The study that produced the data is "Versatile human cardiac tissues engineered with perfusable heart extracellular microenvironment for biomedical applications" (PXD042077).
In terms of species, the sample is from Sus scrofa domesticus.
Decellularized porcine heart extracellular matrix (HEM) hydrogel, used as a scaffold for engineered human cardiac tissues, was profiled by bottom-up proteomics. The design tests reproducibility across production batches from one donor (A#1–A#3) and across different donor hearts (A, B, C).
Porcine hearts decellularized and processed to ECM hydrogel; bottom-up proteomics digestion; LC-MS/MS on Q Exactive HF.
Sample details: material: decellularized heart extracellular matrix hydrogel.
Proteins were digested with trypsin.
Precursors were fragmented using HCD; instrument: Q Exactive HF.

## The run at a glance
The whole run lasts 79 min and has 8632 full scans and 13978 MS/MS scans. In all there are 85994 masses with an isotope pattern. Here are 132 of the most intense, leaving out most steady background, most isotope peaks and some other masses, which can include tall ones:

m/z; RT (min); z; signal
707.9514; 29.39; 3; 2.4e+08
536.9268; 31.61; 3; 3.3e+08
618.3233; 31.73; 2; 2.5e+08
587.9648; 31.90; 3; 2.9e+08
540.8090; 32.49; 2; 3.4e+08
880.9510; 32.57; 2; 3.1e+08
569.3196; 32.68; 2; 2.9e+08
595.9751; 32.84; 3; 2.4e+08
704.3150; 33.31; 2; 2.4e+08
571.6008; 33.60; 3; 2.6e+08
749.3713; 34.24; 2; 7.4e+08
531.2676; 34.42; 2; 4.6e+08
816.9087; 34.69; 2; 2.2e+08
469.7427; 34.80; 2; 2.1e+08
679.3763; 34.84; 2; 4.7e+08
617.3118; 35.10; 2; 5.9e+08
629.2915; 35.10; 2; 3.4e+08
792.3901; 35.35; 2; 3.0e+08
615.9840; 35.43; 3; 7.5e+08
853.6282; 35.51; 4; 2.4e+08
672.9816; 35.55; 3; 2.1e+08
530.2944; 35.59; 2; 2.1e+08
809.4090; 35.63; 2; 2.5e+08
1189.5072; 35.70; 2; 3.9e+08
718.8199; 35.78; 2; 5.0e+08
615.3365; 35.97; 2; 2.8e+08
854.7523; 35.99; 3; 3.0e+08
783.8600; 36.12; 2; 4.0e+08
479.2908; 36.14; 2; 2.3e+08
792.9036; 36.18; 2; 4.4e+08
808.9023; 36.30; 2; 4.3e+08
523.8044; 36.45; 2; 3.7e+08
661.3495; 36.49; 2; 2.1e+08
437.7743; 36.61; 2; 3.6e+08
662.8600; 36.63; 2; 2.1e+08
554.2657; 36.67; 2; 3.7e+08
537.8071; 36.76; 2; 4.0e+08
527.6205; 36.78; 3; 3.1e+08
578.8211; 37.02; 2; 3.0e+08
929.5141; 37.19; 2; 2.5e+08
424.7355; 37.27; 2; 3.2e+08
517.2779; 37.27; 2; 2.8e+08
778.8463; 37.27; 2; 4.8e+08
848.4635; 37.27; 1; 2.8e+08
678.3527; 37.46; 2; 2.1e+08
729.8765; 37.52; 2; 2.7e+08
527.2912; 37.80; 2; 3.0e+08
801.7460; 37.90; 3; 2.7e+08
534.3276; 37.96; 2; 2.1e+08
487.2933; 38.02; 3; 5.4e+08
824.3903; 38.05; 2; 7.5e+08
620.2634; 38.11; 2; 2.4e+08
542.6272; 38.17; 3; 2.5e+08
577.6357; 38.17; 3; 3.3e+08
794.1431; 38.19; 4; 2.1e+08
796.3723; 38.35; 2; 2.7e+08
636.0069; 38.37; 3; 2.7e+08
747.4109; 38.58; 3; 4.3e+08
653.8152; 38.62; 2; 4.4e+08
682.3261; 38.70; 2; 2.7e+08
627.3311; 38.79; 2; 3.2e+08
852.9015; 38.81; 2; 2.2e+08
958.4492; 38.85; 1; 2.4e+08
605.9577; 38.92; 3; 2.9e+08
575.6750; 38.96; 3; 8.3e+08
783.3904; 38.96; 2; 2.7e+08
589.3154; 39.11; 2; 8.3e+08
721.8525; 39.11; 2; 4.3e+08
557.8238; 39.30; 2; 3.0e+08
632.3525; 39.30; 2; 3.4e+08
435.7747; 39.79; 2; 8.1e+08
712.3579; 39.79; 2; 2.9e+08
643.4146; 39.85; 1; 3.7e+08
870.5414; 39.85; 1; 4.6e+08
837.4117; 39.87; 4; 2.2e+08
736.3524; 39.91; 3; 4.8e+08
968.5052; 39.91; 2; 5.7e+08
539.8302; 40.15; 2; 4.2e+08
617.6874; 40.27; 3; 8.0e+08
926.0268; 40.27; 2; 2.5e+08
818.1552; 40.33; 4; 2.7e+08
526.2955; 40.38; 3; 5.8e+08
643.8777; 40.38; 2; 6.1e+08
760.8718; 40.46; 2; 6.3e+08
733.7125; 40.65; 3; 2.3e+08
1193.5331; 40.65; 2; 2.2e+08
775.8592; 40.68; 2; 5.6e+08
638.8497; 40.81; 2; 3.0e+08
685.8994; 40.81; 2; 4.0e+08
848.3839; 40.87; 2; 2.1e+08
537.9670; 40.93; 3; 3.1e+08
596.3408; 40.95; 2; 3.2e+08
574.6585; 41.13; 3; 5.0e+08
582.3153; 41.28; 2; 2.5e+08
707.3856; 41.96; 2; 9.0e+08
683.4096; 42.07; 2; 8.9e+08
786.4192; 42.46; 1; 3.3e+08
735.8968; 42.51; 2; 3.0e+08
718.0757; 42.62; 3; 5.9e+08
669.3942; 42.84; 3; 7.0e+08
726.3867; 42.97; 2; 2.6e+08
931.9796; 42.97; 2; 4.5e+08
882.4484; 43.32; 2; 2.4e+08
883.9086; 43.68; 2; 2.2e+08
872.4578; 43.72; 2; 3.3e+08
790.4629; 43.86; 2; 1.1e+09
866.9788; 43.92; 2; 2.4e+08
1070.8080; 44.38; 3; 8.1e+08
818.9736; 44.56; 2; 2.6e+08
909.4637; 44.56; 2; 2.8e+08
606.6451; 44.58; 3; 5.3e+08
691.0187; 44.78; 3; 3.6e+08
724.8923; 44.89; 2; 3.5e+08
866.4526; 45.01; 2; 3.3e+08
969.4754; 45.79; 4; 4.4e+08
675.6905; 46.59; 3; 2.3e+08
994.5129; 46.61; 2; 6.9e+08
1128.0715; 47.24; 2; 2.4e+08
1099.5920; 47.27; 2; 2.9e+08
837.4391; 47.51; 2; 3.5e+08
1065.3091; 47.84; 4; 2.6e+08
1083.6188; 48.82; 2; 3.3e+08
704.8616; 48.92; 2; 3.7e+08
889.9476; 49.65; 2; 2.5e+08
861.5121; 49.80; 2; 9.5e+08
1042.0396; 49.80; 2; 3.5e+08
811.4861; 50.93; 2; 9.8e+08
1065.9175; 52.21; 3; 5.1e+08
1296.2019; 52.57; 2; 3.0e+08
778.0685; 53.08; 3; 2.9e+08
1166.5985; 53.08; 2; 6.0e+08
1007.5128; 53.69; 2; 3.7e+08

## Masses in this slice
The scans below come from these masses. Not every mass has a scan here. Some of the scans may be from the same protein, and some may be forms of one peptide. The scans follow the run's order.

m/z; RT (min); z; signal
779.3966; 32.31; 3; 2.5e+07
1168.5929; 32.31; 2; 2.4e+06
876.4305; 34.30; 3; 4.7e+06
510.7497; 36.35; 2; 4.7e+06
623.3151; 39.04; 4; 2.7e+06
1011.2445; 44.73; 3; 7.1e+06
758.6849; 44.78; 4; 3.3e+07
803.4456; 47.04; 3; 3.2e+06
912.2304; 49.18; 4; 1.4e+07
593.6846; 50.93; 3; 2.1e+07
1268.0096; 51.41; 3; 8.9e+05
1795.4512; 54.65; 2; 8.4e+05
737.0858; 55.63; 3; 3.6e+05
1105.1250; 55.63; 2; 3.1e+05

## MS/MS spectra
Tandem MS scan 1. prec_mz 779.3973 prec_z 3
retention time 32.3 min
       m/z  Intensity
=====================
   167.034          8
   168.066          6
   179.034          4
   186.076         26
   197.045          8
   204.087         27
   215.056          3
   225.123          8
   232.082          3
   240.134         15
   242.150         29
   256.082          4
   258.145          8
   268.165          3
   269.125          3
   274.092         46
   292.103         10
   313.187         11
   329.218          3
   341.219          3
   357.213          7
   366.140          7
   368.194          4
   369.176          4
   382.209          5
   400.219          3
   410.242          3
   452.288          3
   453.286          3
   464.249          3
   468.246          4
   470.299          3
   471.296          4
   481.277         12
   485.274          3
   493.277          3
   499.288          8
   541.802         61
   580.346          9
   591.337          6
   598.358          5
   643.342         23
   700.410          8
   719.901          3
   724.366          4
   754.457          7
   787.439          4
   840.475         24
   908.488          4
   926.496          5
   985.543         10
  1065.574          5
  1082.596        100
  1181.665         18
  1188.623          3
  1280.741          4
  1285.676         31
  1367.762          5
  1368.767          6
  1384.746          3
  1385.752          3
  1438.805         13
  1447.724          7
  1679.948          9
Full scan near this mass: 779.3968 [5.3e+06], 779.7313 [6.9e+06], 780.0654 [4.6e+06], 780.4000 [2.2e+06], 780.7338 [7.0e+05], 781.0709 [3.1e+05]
Call: LQASVVPPTSPGVSGKR + O-linked sugar of composition HexNAc1Hex1NeuAc1 (+656.228 Da) (site open)
ID confidence: high, 90%
Source protein: Collagen alpha-3(VI) chain (COL6A3, A0A8D0XST9)
Labelled peaks: 168.07 [oxonium HexNAc-2H2O], 186.08 [oxonium HexNAc-H2O], 204.09 [oxonium HexNAc], 225.12 [b2-NH3], 240.13 [int. ASV-H2O], 242.15 [b2], 258.15 [int. ASV], 274.09 [oxonium NeuAc-H2O], 292.10 [oxonium NeuAc], 313.19 [b3], 357.21 [int. ASVV], 366.14 [oxonium HexHexNAc], 382.21 [b4-H2O], 400.22 [b4], 471.30 [a5], 481.28 [b5-H2O], 493.28 [y10++], 499.29 [b5], 541.80 [y11++], 580.35 [b6-H2O], 591.34 [y12++], 598.36 [b6], 700.41 [y7], 719.90 [y15++], 787.44 [y8], 840.48 [Y0++], 985.54 [y10], 1065.57 [y11-NH3], 1082.60 [y11], 1181.67 [y12], 1280.74 [y13], 1367.76 [y14], 1368.77 [y14 13C], 1438.81 [y15], 1679.95 [Y0]

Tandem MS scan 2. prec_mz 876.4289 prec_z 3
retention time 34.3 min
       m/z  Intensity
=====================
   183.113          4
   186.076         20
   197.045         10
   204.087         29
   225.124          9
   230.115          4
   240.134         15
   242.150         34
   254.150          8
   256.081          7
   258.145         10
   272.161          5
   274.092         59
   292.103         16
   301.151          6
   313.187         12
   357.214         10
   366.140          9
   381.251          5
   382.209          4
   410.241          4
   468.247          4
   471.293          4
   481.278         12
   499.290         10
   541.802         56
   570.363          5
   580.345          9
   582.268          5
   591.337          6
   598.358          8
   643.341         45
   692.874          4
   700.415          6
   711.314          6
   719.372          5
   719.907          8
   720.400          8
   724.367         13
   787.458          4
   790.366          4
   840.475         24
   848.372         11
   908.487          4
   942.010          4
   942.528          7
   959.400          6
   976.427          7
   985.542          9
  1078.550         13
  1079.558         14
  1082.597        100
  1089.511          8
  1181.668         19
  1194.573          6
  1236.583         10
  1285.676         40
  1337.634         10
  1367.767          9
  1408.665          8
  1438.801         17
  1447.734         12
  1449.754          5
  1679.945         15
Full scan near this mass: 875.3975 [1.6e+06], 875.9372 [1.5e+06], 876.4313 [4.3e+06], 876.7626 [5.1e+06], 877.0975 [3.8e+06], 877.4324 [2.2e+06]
Call: no reliable match

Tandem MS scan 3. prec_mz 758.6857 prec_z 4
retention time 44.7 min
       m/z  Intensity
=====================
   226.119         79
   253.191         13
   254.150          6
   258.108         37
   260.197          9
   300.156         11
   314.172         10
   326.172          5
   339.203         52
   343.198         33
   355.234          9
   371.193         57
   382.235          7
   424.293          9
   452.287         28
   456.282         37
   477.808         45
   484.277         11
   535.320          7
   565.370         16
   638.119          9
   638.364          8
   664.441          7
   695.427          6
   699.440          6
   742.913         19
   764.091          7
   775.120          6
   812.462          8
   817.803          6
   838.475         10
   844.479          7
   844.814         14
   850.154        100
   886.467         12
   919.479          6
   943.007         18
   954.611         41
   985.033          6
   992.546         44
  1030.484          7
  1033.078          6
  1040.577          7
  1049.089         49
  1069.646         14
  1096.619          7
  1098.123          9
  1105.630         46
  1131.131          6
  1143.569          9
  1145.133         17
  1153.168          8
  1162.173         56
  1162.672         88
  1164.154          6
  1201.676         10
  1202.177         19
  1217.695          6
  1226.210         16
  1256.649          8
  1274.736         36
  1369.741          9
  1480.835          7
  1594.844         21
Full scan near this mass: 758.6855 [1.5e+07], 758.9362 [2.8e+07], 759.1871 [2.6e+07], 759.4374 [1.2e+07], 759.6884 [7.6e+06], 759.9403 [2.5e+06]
Call: IAEGIPQLLIVLTADRSGDDVRGPSVVLK
ID confidence: very high, 99%
Source protein: Collagen alpha-3(VI) chain (COL6A3, A0A8D0XST9)
Labelled peaks: 226.12 [int. PQ], 258.11 [int. AEG], 260.20 [y2], 300.16 [int. EGI], 314.17 [b3], 339.20 [int. IPQ], 343.20 [a4], 355.23 [int. QLL], 371.19 [b4], 452.29 [int. IPQL], 456.28 [a5], 477.81 [y9++], 484.28 [b5], 535.32 [y10++], 565.37 [int. PQLLI], 664.44 [int. PQLLIV], 699.44 [y7], 742.91 [y14++], 775.12 [y22+++], 817.80 [y23+++], 850.15 [y24+++], 886.47 [y17++], 943.01 [y18++], 954.61 [y9], 992.55 [y19++], 1040.58 [y20-NH3++], 1049.09 [y20++], 1069.65 [y10], 1096.62 [y21-H2O++], 1105.63 [y21++], 1153.17 [y22-H2O++], 1162.17 [y22++], 1162.67 [y22++ 13C], 1217.70 [y23-NH3++], 1226.21 [y23++], 1274.74 [y24++]

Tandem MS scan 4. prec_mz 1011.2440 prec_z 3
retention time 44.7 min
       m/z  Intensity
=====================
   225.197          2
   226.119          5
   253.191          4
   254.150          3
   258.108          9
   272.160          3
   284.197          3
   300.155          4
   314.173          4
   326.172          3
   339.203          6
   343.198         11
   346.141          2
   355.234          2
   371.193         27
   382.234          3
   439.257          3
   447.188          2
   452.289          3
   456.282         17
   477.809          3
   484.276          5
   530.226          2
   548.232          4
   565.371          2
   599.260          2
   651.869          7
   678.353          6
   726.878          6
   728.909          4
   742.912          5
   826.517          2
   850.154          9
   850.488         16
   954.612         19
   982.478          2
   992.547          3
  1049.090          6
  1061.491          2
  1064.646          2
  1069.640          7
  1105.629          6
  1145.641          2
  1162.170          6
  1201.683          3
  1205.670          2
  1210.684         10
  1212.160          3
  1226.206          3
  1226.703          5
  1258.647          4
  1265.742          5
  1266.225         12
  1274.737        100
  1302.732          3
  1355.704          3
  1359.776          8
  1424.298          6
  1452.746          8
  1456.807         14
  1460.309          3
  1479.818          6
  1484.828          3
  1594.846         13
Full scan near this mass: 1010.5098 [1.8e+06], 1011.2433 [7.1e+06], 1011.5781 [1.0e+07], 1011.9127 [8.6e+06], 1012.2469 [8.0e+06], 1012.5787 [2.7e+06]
The same neutral mass as scan 3, at another charge and at about the same time. The peaks in common include scan 3's y10, y14++, y19++, y20++, y21++, y22++, y23++ and y24++.
Call: IAEGIPQLLIVLTADRSGDDVRGPSVVLK
ID confidence: high, 90%
Source protein: Collagen alpha-3(VI) chain (COL6A3, A0A8D0XST9)
Labelled peaks: 226.12 [int. PQ], 258.11 [int. AEG], 300.16 [int. EGI], 314.17 [b3], 339.20 [int. IPQ], 343.20 [a4], 355.23 [int. QLL], 371.19 [b4], 452.29 [int. IPQL], 456.28 [a5], 477.81 [y9++], 484.28 [b5], 565.37 [int. PQLLI], 742.91 [y14++], 954.61 [y9], 992.55 [y19++], 1049.09 [y20++], 1069.64 [y10], 1105.63 [y21++], 1162.17 [y22++], 1226.21 [y23++], 1226.70 [y23++ 13C], 1265.74 [y24-H2O++], 1266.23 [y24-NH3++], 1274.74 [y24++], 1359.78 [y26++], 1424.30 [y27++], 1484.83 [y14]

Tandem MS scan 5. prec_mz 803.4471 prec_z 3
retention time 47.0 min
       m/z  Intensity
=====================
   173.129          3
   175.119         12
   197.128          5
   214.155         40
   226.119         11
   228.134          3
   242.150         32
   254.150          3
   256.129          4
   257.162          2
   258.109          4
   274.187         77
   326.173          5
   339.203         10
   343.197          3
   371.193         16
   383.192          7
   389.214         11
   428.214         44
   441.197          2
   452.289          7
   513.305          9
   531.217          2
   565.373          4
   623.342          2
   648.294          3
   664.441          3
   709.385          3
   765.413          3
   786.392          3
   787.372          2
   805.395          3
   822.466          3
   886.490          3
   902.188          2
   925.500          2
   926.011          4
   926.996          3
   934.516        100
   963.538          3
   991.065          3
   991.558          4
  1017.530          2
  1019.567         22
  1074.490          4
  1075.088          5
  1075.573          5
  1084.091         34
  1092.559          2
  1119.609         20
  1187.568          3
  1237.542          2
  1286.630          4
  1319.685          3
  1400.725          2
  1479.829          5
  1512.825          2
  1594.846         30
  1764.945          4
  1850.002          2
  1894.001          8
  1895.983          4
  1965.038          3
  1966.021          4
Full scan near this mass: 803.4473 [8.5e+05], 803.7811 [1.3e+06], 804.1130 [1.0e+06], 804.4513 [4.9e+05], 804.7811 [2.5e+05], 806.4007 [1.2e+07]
Call: [Carbamidomethyl]-IAEGIPQLLIVLTADRSGDDVR
ID confidence: low, 40%
Source protein: Collagen alpha-3(VI) chain (COL6A3, A0A8D0XST9), if the peptide is right
Labelled peaks: 175.12 [y1], 214.16 [a2], 226.12 [int. PQ], 242.15 [b2], 257.16 [y2-NH3], 258.11 [int. AEG], 274.19 [y2], 339.20 [int. IPQ], 343.20 [a3], 371.19 [b3], 389.21 [y3], 428.21 [b4], 452.29 [int. IPQL], 565.37 [int. PQLLI], 648.29 [y6], 664.44 [int. PQLLIV], 765.41 [y14++], 786.39 [y7-H2O], 787.37 [y7-NH3], 926.01 [y17-NH3++], 934.52 [y17++], 991.07 [y18++], 991.56 [y18++ 13C], 1019.57 [y19++], 1074.49 [y10-NH3], 1075.09 [y20-H2O++], 1075.57 [y20-NH3++], 1084.09 [y20++], 1119.61 [y21++], 1187.57 [y11-NH3], 1286.63 [y12-NH3], 1850.00 [y17-H2O]

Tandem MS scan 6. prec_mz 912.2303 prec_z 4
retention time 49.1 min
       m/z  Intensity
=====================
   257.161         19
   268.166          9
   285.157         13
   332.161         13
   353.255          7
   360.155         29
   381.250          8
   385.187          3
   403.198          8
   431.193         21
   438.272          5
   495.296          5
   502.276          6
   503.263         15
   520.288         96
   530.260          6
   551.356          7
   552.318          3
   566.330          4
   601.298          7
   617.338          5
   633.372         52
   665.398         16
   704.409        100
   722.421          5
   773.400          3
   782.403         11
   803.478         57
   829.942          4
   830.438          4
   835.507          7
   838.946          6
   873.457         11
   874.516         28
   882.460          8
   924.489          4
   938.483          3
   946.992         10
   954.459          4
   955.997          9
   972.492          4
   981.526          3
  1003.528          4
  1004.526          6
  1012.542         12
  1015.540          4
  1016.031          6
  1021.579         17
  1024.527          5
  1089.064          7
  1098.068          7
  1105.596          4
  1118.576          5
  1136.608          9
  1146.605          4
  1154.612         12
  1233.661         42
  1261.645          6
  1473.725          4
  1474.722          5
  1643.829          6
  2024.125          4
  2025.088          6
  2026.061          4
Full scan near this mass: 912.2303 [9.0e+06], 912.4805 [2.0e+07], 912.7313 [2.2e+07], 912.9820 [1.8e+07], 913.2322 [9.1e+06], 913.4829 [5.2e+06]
Call: not identified

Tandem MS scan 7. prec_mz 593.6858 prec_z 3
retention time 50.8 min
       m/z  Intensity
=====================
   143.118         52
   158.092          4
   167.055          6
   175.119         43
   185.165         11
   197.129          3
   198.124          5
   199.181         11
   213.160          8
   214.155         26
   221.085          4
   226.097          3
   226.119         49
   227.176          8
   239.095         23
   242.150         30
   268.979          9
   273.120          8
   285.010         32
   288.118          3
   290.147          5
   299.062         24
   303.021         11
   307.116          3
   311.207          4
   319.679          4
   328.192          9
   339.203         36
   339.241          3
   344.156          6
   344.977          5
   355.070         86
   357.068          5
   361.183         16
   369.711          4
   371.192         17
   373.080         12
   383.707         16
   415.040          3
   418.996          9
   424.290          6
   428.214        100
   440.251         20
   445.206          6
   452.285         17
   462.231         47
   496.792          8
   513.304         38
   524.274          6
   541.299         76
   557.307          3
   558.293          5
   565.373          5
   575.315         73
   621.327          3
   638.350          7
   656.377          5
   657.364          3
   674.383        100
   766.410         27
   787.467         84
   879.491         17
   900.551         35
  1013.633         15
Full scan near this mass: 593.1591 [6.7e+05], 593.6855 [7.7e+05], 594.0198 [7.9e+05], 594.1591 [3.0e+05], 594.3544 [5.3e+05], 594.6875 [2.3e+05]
Call: [Carbamidomethyl]-IAEGIPQLLIVLTADR
ID confidence: moderate, 70%
Source protein: Collagen alpha-3(VI) chain (COL6A3, A0A8D0XST9), if the peptide is right
Labelled peaks: 143.12 [a1], 158.09 [y1-NH3], 175.12 [y1], 185.17 [int. IV-CO], 198.12 [int. PQ-CO], 199.18 [int. LL-CO], 213.16 [int. IV], 214.16 [a2], 226.12 [int. PQ], 227.18 [int. LL], 242.15 [b2], 273.12 [y2-NH3], 288.12 [int. TAD], 290.15 [y2], 339.20 [int. IPQ], 344.16 [y3-NH3], 361.18 [y3], 371.19 [b3], 428.21 [b4], 445.21 [y4-NH3], 452.29 [int. IPQL], 462.23 [y4], 513.30 [a5], 541.30 [b5], 557.31 [y5-H2O], 558.29 [y5-NH3], 565.37 [int. PQLLI], 575.32 [y5], 638.35 [b6], 656.38 [y6-H2O], 674.38 [y6], 766.41 [b7], 787.47 [y7], 879.49 [b8], 900.55 [y8], 1013.63 [y9]

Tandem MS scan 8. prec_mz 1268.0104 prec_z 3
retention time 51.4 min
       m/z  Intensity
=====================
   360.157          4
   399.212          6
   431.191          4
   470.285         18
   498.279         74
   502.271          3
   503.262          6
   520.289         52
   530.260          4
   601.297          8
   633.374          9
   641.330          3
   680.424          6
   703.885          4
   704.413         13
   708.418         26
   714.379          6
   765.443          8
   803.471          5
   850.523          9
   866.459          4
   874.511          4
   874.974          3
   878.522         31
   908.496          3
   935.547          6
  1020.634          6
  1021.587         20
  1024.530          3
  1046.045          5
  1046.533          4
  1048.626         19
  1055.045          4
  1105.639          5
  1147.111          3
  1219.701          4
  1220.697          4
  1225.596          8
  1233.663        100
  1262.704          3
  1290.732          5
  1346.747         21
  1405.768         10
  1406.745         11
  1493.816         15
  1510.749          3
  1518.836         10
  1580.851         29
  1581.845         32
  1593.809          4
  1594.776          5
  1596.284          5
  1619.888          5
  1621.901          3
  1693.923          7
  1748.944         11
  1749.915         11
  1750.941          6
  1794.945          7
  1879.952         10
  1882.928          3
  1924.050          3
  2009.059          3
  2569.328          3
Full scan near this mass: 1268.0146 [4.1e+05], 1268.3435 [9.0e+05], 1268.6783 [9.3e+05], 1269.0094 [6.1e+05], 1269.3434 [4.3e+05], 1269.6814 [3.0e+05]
Call: [Carbamidomethyl]-RGGAVPIGIGIGNADITEMQTISFIPDFAVAIPTFR
ID confidence: low, 50%
Source protein: Collagen alpha-3(VI) chain (COL6A3, A0A8D0XST9), if the peptide is right
Labelled peaks: 360.16 [int. PDF], 399.21 [b4], 431.19 [int. PDFA], 470.29 [a5], 498.28 [b5], 502.27 [y4-H2O], 503.26 [y4-NH3], 520.29 [y4], 530.26 [int. PDFAV], 601.30 [int. PDFAVA], 633.37 [y5], 680.42 [a7], 704.41 [y6], 708.42 [b7], 765.44 [b8], 803.47 [y7], 850.52 [a9], 866.46 [b18-NH3++], 874.51 [y8], 874.97 [b18++], 878.52 [b9], 935.55 [b10], 1020.63 [a11], 1021.59 [y9], 1046.05 [b21-H2O++], 1046.53 [b21-NH3++], 1048.63 [b11], 1055.05 [b21++], 1105.64 [b12], 1219.70 [b13], 1220.70 [b13 13C], 1233.66 [y11], 1290.73 [b14], 1346.75 [y12], 1405.77 [b15], 1493.82 [y13], 1510.75 [y28-NH3++], 1518.84 [b16], 1580.85 [y14], 1581.85 [y14 13C], 1619.89 [b17], 1693.92 [y15], 1748.94 [b18], 1879.95 [b19], 2569.33 [b25]

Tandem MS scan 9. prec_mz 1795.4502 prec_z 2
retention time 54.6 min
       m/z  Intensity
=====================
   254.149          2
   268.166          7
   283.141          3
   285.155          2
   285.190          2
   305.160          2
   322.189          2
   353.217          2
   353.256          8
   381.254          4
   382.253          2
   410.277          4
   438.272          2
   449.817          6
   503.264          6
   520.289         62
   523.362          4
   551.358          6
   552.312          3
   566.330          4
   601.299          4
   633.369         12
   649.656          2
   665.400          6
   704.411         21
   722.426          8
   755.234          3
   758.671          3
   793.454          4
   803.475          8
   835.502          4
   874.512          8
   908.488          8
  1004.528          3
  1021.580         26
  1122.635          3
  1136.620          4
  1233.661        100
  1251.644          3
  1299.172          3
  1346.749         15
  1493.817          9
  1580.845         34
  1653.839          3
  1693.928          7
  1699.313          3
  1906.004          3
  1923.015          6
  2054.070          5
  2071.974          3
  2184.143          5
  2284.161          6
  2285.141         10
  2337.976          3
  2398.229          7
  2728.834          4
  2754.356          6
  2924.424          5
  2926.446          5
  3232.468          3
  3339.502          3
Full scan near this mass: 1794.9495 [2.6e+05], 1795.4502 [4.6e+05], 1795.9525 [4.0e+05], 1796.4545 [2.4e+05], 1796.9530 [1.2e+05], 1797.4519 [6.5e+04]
Call: GGAVPIGIGIGNADITEMQTISFIPDFAVAIPTFR picked at isotope +1
ID confidence: very high, 99%
Source protein: Collagen alpha-3(VI) chain (COL6A3, A0A8D0XST9)
Labelled peaks: 268.17 [int. AVP], 285.16 [b4], 305.16 [y2-NH3], 322.19 [y2], 438.27 [int. PIGIG], 503.26 [y4-NH3], 520.29 [y4], 552.31 [b7], 601.30 [int. PDFAVA], 633.37 [y5], 665.40 [b8], 704.41 [y6], 722.43 [b9], 803.48 [y7], 835.50 [b10], 874.51 [y8], 1021.58 [y9], 1136.62 [y10], 1233.66 [y11], 1346.75 [y12], 1493.82 [y13], 1580.85 [y14], 1693.93 [y15], 1906.00 [y17-NH3], 1923.02 [y17], 2054.07 [y18], 2284.16 [y20], 2754.36 [y25]

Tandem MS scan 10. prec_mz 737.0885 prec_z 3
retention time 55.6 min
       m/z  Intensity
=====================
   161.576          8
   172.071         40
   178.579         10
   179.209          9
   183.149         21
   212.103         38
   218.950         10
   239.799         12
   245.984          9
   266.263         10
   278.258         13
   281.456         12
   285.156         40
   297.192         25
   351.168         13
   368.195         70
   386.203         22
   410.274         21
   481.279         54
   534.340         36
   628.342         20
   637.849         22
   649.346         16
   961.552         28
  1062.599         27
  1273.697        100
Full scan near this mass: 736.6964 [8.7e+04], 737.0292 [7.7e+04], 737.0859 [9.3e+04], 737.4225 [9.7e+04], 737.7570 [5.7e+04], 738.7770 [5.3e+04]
Call: [Carbamyl]-QLTLLGGPIPNTGAALDFVLR
ID confidence: low, 40%
Source protein: Collagen alpha-3(VI) chain (COL6A3, A0A8D0XST9), if the peptide is right
Labelled peaks: 172.07 [b1], 212.10 [int. PN], 285.16 [b2], 368.20 [b3-H2O], 386.20 [b3], 481.28 [y9++], 534.34 [y4], 628.34 [y12-H2O++], 961.55 [y9], 1062.60 [y10], 1273.70 [y12]

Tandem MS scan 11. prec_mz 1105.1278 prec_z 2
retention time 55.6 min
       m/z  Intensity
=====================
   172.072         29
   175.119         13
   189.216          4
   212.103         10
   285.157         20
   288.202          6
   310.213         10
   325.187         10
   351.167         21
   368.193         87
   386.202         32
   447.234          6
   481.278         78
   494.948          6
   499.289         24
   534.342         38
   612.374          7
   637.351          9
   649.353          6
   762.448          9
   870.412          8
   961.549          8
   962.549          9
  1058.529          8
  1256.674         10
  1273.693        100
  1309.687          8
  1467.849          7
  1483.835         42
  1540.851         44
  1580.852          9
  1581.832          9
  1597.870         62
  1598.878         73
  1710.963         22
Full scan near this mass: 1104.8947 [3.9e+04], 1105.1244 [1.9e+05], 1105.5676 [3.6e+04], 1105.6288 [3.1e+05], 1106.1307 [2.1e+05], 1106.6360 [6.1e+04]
Call: [Carbamyl]-QLTLLGGPIPNTGAALDFVLR
ID confidence: high, 90%
Source protein: Collagen alpha-3(VI) chain (COL6A3, A0A8D0XST9)
Labelled peaks: 172.07 [b1], 175.12 [y1], 212.10 [int. PN], 285.16 [b2], 288.20 [y2], 325.19 [int. IPN], 368.19 [b3-H2O], 386.20 [b3], 481.28 [b4-H2O], 499.29 [b4], 534.34 [y4], 612.37 [b5], 637.35 [y12++], 762.45 [y6], 961.55 [y9], 1256.67 [y12-NH3], 1273.69 [y12], 1483.84 [y14], 1540.85 [y15], 1580.85 [y16-NH3], 1597.87 [y16], 1598.88 [y16 13C], 1710.96 [y17]

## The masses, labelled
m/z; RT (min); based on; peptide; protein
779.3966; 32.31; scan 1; LQASVVPPTSPGVSGKR, carrying O-linked sugar of composition HexNAc1Hex1NeuAc1 (+656.228 Da) at an undetermined site; COL6A3
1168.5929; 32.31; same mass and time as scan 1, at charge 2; LQASVVPPTSPGVSGKR, carrying O-linked sugar of composition HexNAc1Hex1NeuAc1 (+656.228 Da) at an undetermined site; COL6A3
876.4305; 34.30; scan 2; no label; -
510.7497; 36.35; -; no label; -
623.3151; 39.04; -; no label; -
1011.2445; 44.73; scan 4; IAEGIPQLLIVLTADRSGDDVRGPSVVLK; COL6A3
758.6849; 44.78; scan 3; IAEGIPQLLIVLTADRSGDDVRGPSVVLK; COL6A3
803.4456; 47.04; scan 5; [Carbamidomethyl]-IAEGIPQLLIVLTADRSGDDVR (only a guess); COL6A3, if the peptide is right
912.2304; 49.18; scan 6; no label; -
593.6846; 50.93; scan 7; [Carbamidomethyl]-IAEGIPQLLIVLTADR (uncertain); COL6A3, if the peptide is right
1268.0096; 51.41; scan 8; [Carbamidomethyl]-RGGAVPIGIGIGNADITEMQTISFIPDFAVAIPTFR (uncertain); COL6A3, if the peptide is right
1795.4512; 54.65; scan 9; GGAVPIGIGIGNADITEMQTISFIPDFAVAIPTFR picked at isotope +1; COL6A3
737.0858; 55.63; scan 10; [Carbamyl]-QLTLLGGPIPNTGAALDFVLR (only a guess); COL6A3, if the peptide is right
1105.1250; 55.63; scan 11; [Carbamyl]-QLTLLGGPIPNTGAALDFVLR; COL6A3

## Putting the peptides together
- Scans 1, 3, 4, 9 and 11: 4 peptides of Collagen alpha-3(VI) chain (COL6A3, A0A8D0XST9). These scans cover residues 1096-1116, 1127-1155, 1157-1191 and 1215-1231 of its 3191 residues. Scans 5, 7, 8 and 10 may belong here too.